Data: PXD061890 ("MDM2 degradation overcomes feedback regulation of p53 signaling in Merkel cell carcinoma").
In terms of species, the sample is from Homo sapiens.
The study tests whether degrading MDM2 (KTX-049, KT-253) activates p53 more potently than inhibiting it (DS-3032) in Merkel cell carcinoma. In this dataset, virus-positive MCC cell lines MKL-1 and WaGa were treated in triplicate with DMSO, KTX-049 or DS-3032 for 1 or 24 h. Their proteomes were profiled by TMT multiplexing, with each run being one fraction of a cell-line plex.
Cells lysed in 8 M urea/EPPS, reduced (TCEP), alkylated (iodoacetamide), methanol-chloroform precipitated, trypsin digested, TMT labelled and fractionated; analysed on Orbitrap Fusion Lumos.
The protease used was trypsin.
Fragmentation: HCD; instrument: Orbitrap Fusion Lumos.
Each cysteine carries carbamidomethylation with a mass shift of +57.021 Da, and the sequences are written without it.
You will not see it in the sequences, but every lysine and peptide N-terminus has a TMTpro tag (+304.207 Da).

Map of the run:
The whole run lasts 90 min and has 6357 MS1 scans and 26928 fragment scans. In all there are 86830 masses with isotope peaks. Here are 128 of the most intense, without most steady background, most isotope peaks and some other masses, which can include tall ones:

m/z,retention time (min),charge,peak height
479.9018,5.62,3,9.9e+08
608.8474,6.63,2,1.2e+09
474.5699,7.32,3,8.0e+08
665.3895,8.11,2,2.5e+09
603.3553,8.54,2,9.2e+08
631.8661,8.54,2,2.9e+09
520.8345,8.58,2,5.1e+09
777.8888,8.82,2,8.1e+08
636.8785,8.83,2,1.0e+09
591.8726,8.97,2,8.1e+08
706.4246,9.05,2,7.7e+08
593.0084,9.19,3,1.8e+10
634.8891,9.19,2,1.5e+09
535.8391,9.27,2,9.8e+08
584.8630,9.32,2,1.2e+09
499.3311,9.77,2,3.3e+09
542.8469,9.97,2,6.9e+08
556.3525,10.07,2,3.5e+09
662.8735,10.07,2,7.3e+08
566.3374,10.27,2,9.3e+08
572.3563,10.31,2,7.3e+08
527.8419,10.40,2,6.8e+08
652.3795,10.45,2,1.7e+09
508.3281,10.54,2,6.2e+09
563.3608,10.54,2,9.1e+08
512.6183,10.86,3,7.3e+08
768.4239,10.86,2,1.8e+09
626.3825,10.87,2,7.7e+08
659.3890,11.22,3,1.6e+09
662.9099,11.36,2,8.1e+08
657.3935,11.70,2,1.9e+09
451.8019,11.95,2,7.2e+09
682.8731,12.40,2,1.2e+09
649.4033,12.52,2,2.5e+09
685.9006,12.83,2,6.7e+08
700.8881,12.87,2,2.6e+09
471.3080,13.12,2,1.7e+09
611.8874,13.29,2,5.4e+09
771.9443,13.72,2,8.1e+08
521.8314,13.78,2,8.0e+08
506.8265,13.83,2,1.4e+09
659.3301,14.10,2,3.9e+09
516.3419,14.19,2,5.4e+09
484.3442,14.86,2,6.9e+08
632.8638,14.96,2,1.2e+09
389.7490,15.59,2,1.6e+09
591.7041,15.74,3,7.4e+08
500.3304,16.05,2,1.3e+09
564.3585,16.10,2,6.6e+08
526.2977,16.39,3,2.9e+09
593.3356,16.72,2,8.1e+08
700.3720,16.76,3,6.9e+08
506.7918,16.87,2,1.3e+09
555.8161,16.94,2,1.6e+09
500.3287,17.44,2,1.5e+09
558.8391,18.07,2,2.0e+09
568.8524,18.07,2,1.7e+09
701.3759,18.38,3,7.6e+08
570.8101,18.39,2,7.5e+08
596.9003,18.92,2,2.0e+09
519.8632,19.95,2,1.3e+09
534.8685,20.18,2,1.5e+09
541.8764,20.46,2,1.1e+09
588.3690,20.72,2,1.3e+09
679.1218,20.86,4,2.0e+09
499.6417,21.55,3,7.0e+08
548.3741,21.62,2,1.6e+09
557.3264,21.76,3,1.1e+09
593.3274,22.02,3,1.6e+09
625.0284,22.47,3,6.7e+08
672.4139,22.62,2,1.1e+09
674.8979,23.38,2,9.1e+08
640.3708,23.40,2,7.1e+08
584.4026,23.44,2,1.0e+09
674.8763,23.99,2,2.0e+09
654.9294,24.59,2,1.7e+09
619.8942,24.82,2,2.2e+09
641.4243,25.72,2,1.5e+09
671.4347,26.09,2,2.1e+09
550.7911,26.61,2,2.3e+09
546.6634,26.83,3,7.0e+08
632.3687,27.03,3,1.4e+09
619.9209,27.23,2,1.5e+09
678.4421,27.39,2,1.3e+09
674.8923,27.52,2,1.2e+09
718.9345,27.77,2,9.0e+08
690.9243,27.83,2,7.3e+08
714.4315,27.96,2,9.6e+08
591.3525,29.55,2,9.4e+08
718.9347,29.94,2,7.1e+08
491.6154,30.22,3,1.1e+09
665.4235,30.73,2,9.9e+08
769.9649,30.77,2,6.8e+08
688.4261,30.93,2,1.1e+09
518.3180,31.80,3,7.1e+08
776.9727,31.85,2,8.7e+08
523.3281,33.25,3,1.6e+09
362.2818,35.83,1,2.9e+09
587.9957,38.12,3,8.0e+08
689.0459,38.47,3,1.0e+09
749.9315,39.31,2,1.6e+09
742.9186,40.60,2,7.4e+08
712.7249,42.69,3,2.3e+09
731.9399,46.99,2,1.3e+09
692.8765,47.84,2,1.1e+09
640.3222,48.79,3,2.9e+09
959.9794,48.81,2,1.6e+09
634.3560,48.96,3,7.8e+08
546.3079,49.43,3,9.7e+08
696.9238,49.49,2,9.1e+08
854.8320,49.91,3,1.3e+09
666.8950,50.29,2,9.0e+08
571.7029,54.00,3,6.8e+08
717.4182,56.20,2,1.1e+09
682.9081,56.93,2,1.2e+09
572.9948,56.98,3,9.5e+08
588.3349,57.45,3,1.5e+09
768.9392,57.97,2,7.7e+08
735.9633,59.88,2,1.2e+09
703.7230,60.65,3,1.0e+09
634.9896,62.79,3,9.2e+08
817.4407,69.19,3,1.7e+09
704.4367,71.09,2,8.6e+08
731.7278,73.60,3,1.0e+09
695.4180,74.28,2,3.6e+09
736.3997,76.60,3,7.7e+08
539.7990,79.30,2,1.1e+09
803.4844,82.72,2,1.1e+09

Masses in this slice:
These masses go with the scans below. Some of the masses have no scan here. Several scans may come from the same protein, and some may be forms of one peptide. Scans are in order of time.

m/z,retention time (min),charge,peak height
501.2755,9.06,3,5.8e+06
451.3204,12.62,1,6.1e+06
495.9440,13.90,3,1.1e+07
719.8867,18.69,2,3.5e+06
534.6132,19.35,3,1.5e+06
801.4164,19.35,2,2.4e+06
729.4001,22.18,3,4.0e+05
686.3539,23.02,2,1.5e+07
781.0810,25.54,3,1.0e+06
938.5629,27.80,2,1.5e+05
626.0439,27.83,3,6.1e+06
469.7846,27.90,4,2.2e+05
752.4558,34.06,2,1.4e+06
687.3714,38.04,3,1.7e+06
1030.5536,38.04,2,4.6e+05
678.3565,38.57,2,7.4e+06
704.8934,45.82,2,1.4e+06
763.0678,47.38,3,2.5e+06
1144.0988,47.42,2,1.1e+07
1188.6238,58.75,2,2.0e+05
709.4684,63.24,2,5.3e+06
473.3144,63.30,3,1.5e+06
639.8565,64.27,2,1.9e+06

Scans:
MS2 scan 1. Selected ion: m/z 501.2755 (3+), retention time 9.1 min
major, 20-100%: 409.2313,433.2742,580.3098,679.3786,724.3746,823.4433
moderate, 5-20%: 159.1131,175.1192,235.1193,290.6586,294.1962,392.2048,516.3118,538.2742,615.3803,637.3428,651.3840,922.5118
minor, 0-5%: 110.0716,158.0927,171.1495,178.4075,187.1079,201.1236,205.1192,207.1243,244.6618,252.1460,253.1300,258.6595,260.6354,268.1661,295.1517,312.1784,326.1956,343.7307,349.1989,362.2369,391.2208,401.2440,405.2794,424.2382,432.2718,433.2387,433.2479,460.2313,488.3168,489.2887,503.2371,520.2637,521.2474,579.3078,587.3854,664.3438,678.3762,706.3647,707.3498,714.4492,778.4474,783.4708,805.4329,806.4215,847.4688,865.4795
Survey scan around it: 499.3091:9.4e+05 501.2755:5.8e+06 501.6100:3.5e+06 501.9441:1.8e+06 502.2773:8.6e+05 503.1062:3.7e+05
Identified fragments: 175.1192 [y1]; 312.1784 [y2]; 409.2313 [y3]; 205.1192 [y3^2+]; 538.2742 [y4]; 637.3428 [y5]; 724.3746 [y6]; 823.4433 [y7]; 922.5118 [y8]; 362.2369 [b1]; 433.2742 [b2]; 580.3098 [b3]; 679.3786 [b4]; 778.4474 [b5]; 865.4795 [b6]; 158.0927 [y1-NH3]; 295.1517 [y2-NH3]; 391.2208 [y3-H2O]; 392.2048 [y3-NH3]; 520.2637 [y4-H2O]; 521.2474 [y4-NH3]; 260.6354 [y4-H2O^2+]; 706.3647 [y6-H2O]; 707.3498 [y6-NH3]; 805.4329 [y7-H2O]; 806.4215 [y7-NH3]; 516.3118 [b3-CH4SO]; 615.3803 [b4-CH4SO]; 714.4492 [b5-CH4SO]; 847.4688 [b6-H2O]; 405.2794 [a2]; 651.3840 [a4]; 159.1131 [internal VS-CO]; 187.1079 [internal VS]; 207.1243 [internal PH-CO]; 235.1193 [internal PH]; 110.0716 [imm H]
Sequences that fit:
  GAM[Oxidation]VVSVEPHR, secure

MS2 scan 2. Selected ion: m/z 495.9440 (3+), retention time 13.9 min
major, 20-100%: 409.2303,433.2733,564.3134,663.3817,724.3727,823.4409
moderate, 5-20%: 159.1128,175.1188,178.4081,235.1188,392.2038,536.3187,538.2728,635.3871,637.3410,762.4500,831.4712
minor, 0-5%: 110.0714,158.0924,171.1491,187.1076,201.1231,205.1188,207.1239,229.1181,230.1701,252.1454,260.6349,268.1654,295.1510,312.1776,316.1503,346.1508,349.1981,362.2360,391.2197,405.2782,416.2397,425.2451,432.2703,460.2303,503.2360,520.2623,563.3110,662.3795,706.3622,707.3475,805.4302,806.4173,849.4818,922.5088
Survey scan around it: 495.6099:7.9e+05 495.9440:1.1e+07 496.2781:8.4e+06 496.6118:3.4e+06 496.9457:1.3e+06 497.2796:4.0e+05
Compared with scan 1, the neutral mass is about 15.99 Da lighter. The peaks in common include that scan's y2, y3, y3^2+, y4, y5, y6, y7 and y8. Shifted by that mass: that scan's b3 to 564.3134, b4 to 663.3817, b5 to 762.4500, b6 to 849.4818.
Identified fragments: 175.1188 [y1]; 312.1776 [y2]; 409.2303 [y3]; 205.1188 [y3^2+]; 538.2728 [y4]; 637.3410 [y5]; 724.3727 [y6]; 823.4409 [y7]; 922.5088 [y8]; 362.2360 [b1]; 433.2733 [b2]; 564.3134 [b3]; 663.3817 [b4]; 762.4500 [b5]; 849.4818 [b6]; 158.0924 [y1-NH3]; 295.1510 [y2-NH3]; 391.2197 [y3-H2O]; 392.2038 [y3-NH3]; 520.2623 [y4-H2O]; 260.6349 [y4-H2O^2+]; 706.3622 [y6-H2O]; 707.3475 [y6-NH3]; 805.4302 [y7-H2O]; 806.4173 [y7-NH3]; 831.4712 [b6-H2O]; 405.2782 [a2]; 536.3187 [a3]; 635.3871 [a4]; 159.1128 [internal VS-CO]; 187.1076 [internal VS]; 201.1231 [internal VE-CO]; 207.1239 [internal PH-CO]; 229.1181 [internal VE]; 235.1188 [internal PH]; 316.1503 [internal SVE]; 110.0714 [imm H]
Sequences that fit:
  GAMVVSVEPHR, secure

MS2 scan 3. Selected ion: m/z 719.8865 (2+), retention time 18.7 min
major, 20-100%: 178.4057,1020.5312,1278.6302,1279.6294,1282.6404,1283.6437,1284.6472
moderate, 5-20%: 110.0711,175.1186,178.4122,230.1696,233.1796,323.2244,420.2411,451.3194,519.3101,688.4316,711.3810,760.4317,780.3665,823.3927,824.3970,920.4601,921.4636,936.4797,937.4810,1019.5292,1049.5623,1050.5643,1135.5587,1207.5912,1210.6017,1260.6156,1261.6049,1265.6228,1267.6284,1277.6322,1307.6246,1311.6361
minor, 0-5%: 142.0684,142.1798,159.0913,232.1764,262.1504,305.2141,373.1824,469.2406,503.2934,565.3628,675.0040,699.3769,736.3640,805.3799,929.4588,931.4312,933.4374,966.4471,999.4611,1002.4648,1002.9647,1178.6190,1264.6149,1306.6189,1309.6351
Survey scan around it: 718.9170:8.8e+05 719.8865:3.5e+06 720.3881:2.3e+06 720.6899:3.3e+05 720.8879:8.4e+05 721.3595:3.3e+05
Identified fragments: 175.1186 [y1]; 262.1504 [y2]; 503.2934 [y4]; 760.4317 [y7]; 920.4601 [y8]; 1019.5292 [y9]; 420.2411 [b1]; 519.3101 [b2]; 736.3640 [b4]; 823.3927 [b5]; 936.4797 [b6]; 1049.5623 [b7]; 373.1824 [y3-NH3]; 805.3799 [b5-H2O]; 305.2141 [tag ion]; 921.4636 [y8 isotope]
Sequences that fit:
  DVCGSLLQSR, probable

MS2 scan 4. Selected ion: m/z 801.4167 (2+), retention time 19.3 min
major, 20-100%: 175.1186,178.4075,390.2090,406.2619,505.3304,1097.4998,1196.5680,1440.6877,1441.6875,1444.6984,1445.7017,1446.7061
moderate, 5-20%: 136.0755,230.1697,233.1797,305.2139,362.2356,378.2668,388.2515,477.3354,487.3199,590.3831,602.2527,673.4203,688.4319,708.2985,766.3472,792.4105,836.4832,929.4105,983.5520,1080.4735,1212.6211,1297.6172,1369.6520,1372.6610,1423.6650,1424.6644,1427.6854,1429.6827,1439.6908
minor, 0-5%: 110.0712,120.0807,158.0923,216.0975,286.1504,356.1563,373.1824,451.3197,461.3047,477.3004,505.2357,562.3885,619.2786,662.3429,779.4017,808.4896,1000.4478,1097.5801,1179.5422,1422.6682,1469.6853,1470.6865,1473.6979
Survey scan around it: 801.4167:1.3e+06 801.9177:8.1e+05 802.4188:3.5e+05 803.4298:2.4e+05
Identified fragments: 175.1186 [y1]; 390.2090 [y3]; 505.2357 [y4]; 619.2786 [y5]; 766.3472 [y6]; 929.4105 [y7]; 1000.4478 [y8]; 1097.4998 [y9]; 1196.5680 [y10]; 406.2619 [b1]; 505.3304 [b2]; 673.4203 [b4]; 836.4832 [b5]; 983.5520 [b6]; 1212.6211 [b8]; 158.0923 [y1-NH3]; 286.1504 [y2-NH3]; 373.1824 [y3-NH3]; 602.2527 [y5-NH3]; 1080.4735 [y9-NH3]; 1179.5422 [y10-NH3]; 487.3199 [b2-H2O]; 378.2668 [a1]; 477.3354 [a2]; 808.4896 [a5]; 792.4105 [precursor-H2O^2+]; 216.0975 [internal SQ]; 708.2985 [internal PAYFND]; 120.0807 [imm F]; 136.0755 [imm Y]; 305.2139 [tag ion]
Sequences that fit:
  TVPAYFNDSQR, secure

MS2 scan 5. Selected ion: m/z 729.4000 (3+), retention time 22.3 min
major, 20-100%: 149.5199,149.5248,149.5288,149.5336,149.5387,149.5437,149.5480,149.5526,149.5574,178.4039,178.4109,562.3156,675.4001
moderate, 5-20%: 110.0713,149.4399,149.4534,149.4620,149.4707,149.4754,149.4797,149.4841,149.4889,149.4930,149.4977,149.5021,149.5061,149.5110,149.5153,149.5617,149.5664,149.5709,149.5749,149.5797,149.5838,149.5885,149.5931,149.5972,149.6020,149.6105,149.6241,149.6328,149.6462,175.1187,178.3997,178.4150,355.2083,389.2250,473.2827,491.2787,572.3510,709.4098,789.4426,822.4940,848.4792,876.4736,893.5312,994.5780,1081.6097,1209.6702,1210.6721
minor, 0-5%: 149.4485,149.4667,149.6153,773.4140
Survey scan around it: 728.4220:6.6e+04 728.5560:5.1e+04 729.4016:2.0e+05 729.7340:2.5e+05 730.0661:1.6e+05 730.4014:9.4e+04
Identified fragments: 175.1187 [y1]; 473.2827 [y4]; 572.3510 [y5]; 709.4098 [y6]; 355.2083 [y6^2+]; 822.4940 [y7]; 893.5312 [y8]; 994.5780 [y9]; 1081.6097 [y10]; 1209.6702 [y11]; 491.2787 [b2]; 562.3156 [b3]; 675.4001 [b4]; 789.4426 [b5]; 876.4736 [b6]; 848.4792 [a6]; 110.0713 [imm H]; 1210.6721 [y11 isotope]
Sequences that fit:
  ADAINSTQSTALHVAVQR, secure

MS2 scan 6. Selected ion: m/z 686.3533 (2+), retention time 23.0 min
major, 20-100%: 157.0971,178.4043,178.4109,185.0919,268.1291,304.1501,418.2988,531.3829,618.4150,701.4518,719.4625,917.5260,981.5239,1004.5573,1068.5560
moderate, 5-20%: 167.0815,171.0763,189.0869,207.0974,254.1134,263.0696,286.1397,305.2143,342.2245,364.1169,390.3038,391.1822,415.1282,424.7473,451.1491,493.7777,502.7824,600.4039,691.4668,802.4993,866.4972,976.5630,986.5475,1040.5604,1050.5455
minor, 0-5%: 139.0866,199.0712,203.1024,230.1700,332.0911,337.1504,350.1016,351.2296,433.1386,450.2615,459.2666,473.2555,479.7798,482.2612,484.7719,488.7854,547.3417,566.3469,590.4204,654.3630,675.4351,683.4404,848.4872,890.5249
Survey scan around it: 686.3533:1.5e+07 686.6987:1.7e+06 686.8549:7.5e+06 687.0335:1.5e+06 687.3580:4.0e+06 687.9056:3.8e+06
Identified fragments: 207.0974 [y2]; 304.1501 [y3]; 391.1822 [y4]; 418.2988 [b1]; 531.3829 [b2]; 618.4150 [b3]; 719.4625 [b4]; 866.4972 [b5]; 981.5239 [b6]; 1068.5560 [b7]; 189.0869 [y2-H2O]; 286.1397 [y3-H2O]; 600.4039 [b3-H2O]; 701.4518 [b4-H2O]; 802.4993 [b5-CH4SO]; 848.4872 [b5-H2O]; 917.5260 [b6-CH4SO]; 1004.5573 [b7-CH4SO]; 1050.5455 [b7-H2O]; 390.3038 [a1]; 590.4204 [a3]; 691.4668 [a4]; 1040.5604 [a7]; 157.0971 [internal SP-CO]; 167.0815 [internal SP-H2O]; 185.0919 [internal SP]; 263.0696 [internal M[Oxidation]D]; 332.0911 [internal M[Oxidation]DS-H2O]; 350.1016 [internal M[Oxidation]DS]; 364.1169 [internal TM[Oxidation]D]; 451.1491 [internal STM[Oxidation]D]; 305.2143 [tag ion]
Sequences that fit:
  ILSTM[Oxidation]DSPST, secure

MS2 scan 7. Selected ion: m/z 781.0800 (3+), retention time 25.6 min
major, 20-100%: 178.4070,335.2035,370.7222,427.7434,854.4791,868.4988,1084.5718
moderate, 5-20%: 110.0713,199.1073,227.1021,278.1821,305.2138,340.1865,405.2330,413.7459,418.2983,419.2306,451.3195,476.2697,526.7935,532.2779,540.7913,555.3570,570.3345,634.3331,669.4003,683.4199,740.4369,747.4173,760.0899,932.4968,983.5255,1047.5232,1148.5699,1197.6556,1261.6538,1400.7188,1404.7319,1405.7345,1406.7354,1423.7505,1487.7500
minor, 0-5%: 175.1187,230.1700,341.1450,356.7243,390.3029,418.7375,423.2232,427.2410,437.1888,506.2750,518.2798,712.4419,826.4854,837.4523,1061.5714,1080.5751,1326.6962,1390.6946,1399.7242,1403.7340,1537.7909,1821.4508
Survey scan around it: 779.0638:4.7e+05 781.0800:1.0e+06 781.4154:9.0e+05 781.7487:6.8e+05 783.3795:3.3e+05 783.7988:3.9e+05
Identified fragments: 175.1187 [y1]; 506.2750 [y4]; 634.3331 [y5]; 747.4173 [y6]; 932.4968 [y8]; 1047.5232 [y9]; 1148.5699 [y10]; 1261.6538 [y11]; 1390.6946 [y12]; 1487.7500 [y13]; 418.2983 [b1]; 555.3570 [b2]; 278.1821 [b2^2+]; 669.4003 [b3]; 335.2035 [b3^2+]; 740.4369 [b4]; 370.7222 [b4^2+]; 854.4791 [b5]; 427.7434 [b5^2+]; 476.2697 [b6^2+]; 1080.5751 [b7]; 540.7913 [b7^2+]; 570.3345 [y5-CH4SO]; 683.4199 [y6-CH4SO]; 868.4988 [y8-CH4SO]; 983.5255 [y9-CH4SO]; 1084.5718 [y10-CH4SO]; 1197.6556 [y11-CH4SO]; 1326.6962 [y12-CH4SO]; 1423.7505 [y13-CH4SO]; 1537.7909 [y14-CH4SO]; 837.4523 [b5-NH3]; 418.7375 [b5-H2O^2+]; 419.2306 [b5-NH3^2+]; 532.2779 [b7-NH3^2+]; 390.3029 [a1]; 712.4419 [a4]; 826.4854 [a5]; 199.1073 [internal PE-CO]; 227.1021 [internal PE]; 340.1865 [internal PEL]; 341.1450 [internal NPE]; 437.1888 [internal HNAN]; 110.0713 [imm H]; 305.2138 [tag ion]
Sequences that fit:
  IHNANPELTDGQIQAM[Oxidation]LR, secure

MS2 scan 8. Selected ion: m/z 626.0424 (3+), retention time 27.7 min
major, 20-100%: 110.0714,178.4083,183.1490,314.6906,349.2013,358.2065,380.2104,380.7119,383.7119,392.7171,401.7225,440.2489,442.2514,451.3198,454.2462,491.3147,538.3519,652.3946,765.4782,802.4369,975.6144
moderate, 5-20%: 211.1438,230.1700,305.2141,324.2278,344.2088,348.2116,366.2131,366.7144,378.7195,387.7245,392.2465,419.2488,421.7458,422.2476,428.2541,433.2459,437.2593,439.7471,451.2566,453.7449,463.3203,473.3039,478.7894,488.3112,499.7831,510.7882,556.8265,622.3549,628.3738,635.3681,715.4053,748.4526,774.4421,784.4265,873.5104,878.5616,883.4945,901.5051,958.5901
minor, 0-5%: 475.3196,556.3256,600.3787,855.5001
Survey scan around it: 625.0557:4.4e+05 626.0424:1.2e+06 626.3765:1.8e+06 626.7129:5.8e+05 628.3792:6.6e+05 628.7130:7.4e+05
Identified fragments: 451.3198 [y1]; 538.3519 [y2]; 652.3946 [y3]; 765.4782 [y4]; 878.5616 [y5]; 975.6144 [y6]; 488.3112 [y6^2+]; 392.2465 [b1]; 491.3147 [b2]; 628.3738 [b3]; 314.6906 [b3^2+]; 715.4053 [b4]; 358.2065 [b4^2+]; 802.4369 [b5]; 401.7225 [b5^2+]; 901.5051 [b6]; 451.2566 [b6^2+]; 499.7831 [b7^2+]; 556.3256 [b8^2+]; 635.3681 [y3-NH3]; 748.4526 [y4-NH3]; 958.5901 [y6-NH3]; 473.3039 [b2-H2O]; 349.2013 [b4-H2O^2+]; 784.4265 [b5-H2O]; 392.7171 [b5-H2O^2+]; 883.4945 [b6-H2O]; 442.2514 [b6-H2O^2+]; 463.3203 [a2]; 600.3787 [a3]; 774.4421 [a5]; 873.5104 [a6]; 183.1490 [internal PL-CO]; 211.1438 [internal PL]; 324.2278 [internal PLL]; 110.0714 [imm H]; 305.2141 [tag ion]; 556.8265 [b8^2+ isotope]
Sequences that fit:
  SVHSSVPLLNSK, secure

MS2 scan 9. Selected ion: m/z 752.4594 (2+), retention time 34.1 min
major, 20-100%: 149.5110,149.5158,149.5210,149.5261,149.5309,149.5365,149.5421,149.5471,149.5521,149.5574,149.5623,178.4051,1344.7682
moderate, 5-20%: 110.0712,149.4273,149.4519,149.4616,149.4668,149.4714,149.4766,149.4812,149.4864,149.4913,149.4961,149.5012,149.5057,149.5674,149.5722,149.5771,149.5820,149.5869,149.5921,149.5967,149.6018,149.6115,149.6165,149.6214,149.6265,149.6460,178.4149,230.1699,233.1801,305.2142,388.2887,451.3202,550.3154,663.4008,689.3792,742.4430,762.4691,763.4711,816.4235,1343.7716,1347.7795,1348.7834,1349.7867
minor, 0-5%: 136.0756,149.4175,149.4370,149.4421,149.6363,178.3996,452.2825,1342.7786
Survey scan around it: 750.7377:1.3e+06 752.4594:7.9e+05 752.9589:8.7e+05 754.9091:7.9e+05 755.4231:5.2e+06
Identified fragments: 451.3202 [y1]; 742.4430 [y4]; 550.3154 [b3]; 663.4008 [b4]; 762.4691 [b5]; 305.2142 [tag ion]
Sequences that fit:
  SGTLVGSFK, probable

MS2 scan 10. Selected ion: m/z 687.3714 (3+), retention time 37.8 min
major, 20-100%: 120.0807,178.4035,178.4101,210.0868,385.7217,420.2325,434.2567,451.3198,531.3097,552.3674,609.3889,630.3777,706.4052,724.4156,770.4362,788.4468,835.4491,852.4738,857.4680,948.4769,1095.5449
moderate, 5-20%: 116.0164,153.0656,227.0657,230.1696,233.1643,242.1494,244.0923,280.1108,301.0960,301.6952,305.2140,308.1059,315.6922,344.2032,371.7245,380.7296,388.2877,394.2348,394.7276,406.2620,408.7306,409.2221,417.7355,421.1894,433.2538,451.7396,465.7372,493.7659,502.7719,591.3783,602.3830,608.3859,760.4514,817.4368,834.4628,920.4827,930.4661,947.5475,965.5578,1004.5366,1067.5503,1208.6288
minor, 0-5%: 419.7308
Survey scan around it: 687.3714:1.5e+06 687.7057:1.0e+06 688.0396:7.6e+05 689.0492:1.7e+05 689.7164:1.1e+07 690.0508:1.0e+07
Identified fragments: 451.3198 [y1]; 552.3674 [y2]; 609.3889 [y3]; 724.4156 [y4]; 852.4738 [y5]; 965.5578 [y6]; 434.2567 [b1]; 531.3097 [b2]; 630.3777 [b3]; 788.4468 [b5]; 948.4769 [b6]; 1095.5449 [b7]; 1208.6288 [b8]; 591.3783 [y3-H2O]; 706.4052 [y4-H2O]; 834.4628 [y5-H2O]; 835.4491 [y5-NH3]; 417.7355 [y5-H2O^2+]; 947.5475 [y6-H2O]; 770.4362 [b5-H2O]; 930.4661 [b6-H2O]; 406.2620 [a1]; 602.3830 [a3]; 760.4514 [a5]; 920.4827 [a6]; 1067.5503 [a7]; 242.1494 [internal LQ]; 244.0923 [internal QD]; 280.1108 [internal CF-CO]; 308.1059 [internal CF]; 421.1894 [internal CFL]; 120.0807 [imm F]; 305.2140 [tag ion]
Sequences that fit:
  EPVGTCFLQDGTK, secure

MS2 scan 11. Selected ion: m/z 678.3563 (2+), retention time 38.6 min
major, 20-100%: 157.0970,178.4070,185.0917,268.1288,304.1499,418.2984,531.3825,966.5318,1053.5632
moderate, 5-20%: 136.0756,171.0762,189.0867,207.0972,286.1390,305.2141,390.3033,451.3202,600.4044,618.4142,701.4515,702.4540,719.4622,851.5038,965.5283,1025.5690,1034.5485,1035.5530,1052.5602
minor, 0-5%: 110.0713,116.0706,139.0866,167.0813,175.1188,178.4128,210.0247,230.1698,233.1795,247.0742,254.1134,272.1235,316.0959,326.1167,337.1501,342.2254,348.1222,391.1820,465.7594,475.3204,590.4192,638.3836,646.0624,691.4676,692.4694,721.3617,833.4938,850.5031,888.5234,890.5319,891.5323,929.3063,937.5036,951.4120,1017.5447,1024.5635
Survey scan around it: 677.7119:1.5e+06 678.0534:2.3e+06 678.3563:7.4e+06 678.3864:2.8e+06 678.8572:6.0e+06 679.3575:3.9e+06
Compared with scan 6, this peptide measures about 15.99 Da lighter. The peaks in common include that scan's b1, b2, b3, b4, y2, y3 and y4. Moved by the same mass: that scan's b5 to 850.5031, b6 to 965.5283, b7 to 1052.5602.
Identified fragments: 207.0972 [y2]; 304.1499 [y3]; 391.1820 [y4]; 418.2984 [b1]; 531.3825 [b2]; 618.4142 [b3]; 719.4622 [b4]; 850.5031 [b5]; 965.5283 [b6]; 1052.5602 [b7]; 189.0867 [y2-H2O]; 286.1390 [y3-H2O]; 600.4044 [b3-H2O]; 701.4515 [b4-H2O]; 1034.5485 [b7-H2O]; 390.3033 [a1]; 590.4192 [a3]; 691.4676 [a4]; 1024.5635 [a7]; 254.1134 [internal SPS-H2O]; 272.1235 [internal SPS]; 348.1222 [internal TMD]; 305.2141 [tag ion]
Sequences that fit:
  ILSTMDSPST, secure

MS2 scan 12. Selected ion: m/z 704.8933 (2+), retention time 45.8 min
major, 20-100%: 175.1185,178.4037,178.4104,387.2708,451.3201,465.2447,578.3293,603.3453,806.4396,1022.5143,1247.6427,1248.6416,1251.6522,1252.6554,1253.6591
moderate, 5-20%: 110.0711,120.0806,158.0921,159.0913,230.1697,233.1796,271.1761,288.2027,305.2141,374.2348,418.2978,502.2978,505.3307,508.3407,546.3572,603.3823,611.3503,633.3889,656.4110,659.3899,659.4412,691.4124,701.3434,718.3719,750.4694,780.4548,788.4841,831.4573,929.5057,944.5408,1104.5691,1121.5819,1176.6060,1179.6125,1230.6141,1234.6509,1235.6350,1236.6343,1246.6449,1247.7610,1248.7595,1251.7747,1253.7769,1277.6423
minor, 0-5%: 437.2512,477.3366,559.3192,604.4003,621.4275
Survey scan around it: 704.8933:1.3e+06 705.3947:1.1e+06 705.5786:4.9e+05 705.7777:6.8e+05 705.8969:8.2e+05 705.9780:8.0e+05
Identified fragments: 175.1185 [y1]; 288.2027 [y2]; 387.2708 [y3]; 502.2978 [y4]; 603.3453 [y5]; 718.3719 [y6]; 831.4573 [y7]; 944.5408 [y8]; 465.2447 [b1]; 578.3293 [b2]; 691.4124 [b3]; 806.4396 [b4]; 1022.5143 [b6]; 1121.5819 [b7]; 158.0921 [y1-NH3]; 271.1761 [y2-NH3]; 701.3434 [y6-NH3]; 437.2512 [a1]; 305.2141 [tag ion]
Sequences that fit:
  CLLDTDVLR, secure

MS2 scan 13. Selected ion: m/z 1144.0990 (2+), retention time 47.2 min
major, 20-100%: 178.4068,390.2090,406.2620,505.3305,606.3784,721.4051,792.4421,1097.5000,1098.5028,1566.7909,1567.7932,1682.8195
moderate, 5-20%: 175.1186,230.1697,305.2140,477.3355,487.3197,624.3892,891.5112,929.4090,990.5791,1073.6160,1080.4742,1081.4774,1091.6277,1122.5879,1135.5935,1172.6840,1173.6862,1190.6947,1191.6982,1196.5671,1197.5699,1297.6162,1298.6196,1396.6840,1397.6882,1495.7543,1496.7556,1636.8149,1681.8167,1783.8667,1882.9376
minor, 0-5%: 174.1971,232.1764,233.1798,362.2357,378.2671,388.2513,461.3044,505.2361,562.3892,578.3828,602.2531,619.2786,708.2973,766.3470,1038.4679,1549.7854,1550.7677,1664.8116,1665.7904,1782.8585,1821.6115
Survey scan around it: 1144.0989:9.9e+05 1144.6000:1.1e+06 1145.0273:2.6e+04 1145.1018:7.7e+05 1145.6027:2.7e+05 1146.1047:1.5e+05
Relative to scan 4, this peptide measures about 685.36 Da heavier. Shared peaks include scan 4's y1, y3, y4, y5, y6, y7, y9 and y10.
Identified fragments: 175.1186 [y1]; 390.2090 [y3]; 505.2361 [y4]; 619.2786 [y5]; 766.3470 [y6]; 929.4090 [y7]; 1097.5000 [y9]; 1196.5671 [y10]; 1297.6162 [y11]; 1396.6840 [y12]; 1495.7543 [y13]; 1566.7909 [y14]; 1681.8167 [y15]; 1782.8585 [y16]; 406.2620 [b1]; 505.3305 [b2]; 606.3784 [b3]; 721.4051 [b4]; 792.4421 [b5]; 891.5112 [b6]; 990.5791 [b7]; 1091.6277 [b8]; 1190.6947 [b9]; 602.2531 [y5-NH3]; 1080.4742 [y9-NH3]; 487.3197 [b2-H2O]; 1073.6160 [b8-H2O]; 1172.6840 [b9-H2O]; 378.2671 [a1]; 477.3355 [a2]; 578.3828 [a3]; 1135.5935 [precursor-NH3^2+]; 708.2973 [internal PAYFND]; 305.2140 [tag ion]; 1081.4774 [y9-NH3 isotope]; 1098.5028 [y9 isotope]; 1173.6862 [b9-H2O isotope]; 1191.6982 [b9 isotope]; 1298.6196 [y11 isotope]
Sequences that fit:
  TVTN[Deamidated]AVVTVPAYFNDSQR, secure

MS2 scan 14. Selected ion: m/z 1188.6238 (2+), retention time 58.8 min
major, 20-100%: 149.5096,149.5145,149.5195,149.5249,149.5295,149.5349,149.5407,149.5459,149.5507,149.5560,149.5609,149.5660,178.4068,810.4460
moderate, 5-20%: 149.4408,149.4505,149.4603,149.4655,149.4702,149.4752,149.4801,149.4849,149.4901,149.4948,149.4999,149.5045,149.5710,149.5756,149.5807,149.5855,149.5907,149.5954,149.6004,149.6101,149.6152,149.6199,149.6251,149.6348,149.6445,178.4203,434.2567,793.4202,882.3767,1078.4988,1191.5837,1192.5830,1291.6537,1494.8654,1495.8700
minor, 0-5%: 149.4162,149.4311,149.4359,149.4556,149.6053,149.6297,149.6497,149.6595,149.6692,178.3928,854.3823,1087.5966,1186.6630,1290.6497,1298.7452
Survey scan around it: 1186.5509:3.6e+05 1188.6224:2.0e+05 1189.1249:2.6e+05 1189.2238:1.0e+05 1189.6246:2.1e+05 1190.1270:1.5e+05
Identified fragments: 810.4460 [y7]; 1298.7452 [y11]; 1494.8654 [y13]; 434.2567 [b1]; 882.3767 [b4]; 1078.4988 [b6]; 1191.5837 [b7]; 1290.6497 [b8]; 793.4202 [y7-NH3]; 854.3823 [a4]; 1192.5830 [b7 isotope]; 1291.6537 [b8 isotope]
Sequences that fit:
  ECCQPVLVYIPPQAELR, probable

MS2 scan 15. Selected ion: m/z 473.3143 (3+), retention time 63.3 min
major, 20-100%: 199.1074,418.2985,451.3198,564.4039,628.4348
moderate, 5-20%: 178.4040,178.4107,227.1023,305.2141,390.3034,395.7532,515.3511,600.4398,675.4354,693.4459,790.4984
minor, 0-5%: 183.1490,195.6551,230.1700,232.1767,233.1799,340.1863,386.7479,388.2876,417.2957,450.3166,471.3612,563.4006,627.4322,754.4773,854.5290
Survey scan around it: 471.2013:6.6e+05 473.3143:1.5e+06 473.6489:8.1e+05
Identified fragments: 451.3198 [y1]; 564.4039 [y2]; 693.4459 [y3]; 790.4984 [y4]; 395.7532 [y4^2+]; 418.2985 [b1]; 515.3511 [b2]; 628.4348 [b3]; 854.5290 [b5]; 675.4354 [y3-H2O]; 386.7479 [y4-H2O^2+]; 390.3034 [a1]; 600.4398 [a3]; 199.1074 [internal PE-CO]; 227.1023 [internal PE]; 340.1863 [internal LPE]; 305.2141 [tag ion]
Sequences that fit:
  IPLPELK, probable
  IPLPEIK, outside chance
The sequence fits with Ile and with Leu.

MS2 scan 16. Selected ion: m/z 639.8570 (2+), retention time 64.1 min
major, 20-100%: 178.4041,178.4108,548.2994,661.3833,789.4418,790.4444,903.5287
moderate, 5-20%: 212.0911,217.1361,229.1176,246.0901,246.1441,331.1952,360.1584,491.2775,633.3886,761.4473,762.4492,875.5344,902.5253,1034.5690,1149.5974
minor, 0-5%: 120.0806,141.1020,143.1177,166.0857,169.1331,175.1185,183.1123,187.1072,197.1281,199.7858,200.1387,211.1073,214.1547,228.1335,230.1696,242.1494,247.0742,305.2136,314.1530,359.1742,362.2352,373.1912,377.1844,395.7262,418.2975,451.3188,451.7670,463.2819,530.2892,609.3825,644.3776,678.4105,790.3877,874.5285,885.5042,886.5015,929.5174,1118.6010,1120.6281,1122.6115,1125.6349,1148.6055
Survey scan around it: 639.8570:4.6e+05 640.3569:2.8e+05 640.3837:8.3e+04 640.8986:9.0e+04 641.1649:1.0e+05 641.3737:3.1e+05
Identified fragments: 246.1441 [y2]; 377.1844 [y3]; 362.2352 [b1]; 491.2775 [b2]; 548.2994 [b3]; 661.3833 [b4]; 789.4418 [b5]; 902.5253 [b6]; 228.1335 [y2-H2O]; 229.1176 [y2-NH3]; 359.1742 [y3-H2O]; 360.1584 [y3-NH3]; 530.2892 [b3-H2O]; 885.5042 [b6-NH3]; 463.2819 [a2]; 633.3886 [a4]; 761.4473 [a5]; 874.5285 [a6]; 373.1912 [internal QLM]; 305.2136 [tag ion]; 875.5344 [a6 isotope]
Sequences that fit:
  GEGLQLMNL, secure

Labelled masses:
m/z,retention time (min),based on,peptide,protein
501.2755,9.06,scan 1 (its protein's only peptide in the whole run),GAM[Oxidation]VVSVEPHR,FBLL1 (rests on one peptide)
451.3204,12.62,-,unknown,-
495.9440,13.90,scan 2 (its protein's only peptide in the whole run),GAMVVSVEPHR,FBLL1 (rests on one peptide)
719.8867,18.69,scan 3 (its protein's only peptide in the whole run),DVCGSLLQSR,FBXO30 (rests on one peptide)
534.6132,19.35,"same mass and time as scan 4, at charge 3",TVPAYFNDSQR,HSPA8 (or a close relative)
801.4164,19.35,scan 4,TVPAYFNDSQR,HSPA8 (or a close relative)
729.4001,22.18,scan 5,ADAINSTQSTALHVAVQR,MIB2
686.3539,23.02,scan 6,ILSTM[Oxidation]DSPST,ACACA
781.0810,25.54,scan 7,IHNANPELTDGQIQAM[Oxidation]LR,ACACA
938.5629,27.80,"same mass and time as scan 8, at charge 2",SVHSSVPLLNSK,ACACA
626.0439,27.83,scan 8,SVHSSVPLLNSK,ACACA
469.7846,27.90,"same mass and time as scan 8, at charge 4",SVHSSVPLLNSK,ACACA
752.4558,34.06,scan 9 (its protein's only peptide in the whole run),SGTLVGSFK,OTOF (rests on one peptide)
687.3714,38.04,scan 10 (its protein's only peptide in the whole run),EPVGTCFLQDGTK,ITGAV (rests on one peptide)
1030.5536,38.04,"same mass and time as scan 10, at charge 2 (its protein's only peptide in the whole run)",EPVGTCFLQDGTK,ITGAV (rests on one peptide)
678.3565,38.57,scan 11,ILSTMDSPST,ACACA
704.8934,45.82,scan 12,CLLDTDVLR,MIB2
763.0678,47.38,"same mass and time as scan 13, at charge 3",TVTN[Deamidated]AVVTVPAYFNDSQR,HSPA8
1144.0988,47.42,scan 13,TVTN[Deamidated]AVVTVPAYFNDSQR,HSPA8
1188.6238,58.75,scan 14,ECCQPVLVYIPPQAELR,ACACA
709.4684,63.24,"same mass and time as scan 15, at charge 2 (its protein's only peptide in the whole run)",IPLPELK,TAF5 (or a close relative) (rests on one peptide)
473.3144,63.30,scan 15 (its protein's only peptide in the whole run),IPLPELK,TAF5 (or a close relative) (rests on one peptide)
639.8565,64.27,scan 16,GEGLQLMNL,CTNNBL1

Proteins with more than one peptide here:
- Scans 4 and 13: 2 peptides of Heat shock cognate 71 kDa protein (HSPA8, P11142). These scans cover residues 138-155 of its 646 residues. 1 of the peptides could also come from a close relative.
- Scans 5 and 12: 2 peptides of E3 ubiquitin-protein ligase MIB2 (MIB2, Q96AX9). These scans cover residues 265-273 and 524-541 of its 955 residues.
- Scans 6, 7, 8, 11 and 14: 4 peptides of Acetyl-CoA carboxylase 1 (ACACA, Q13085). These scans cover residues 1905-1916, 2073-2089, 2232-2249 and 2337-2346 of its 2346 residues.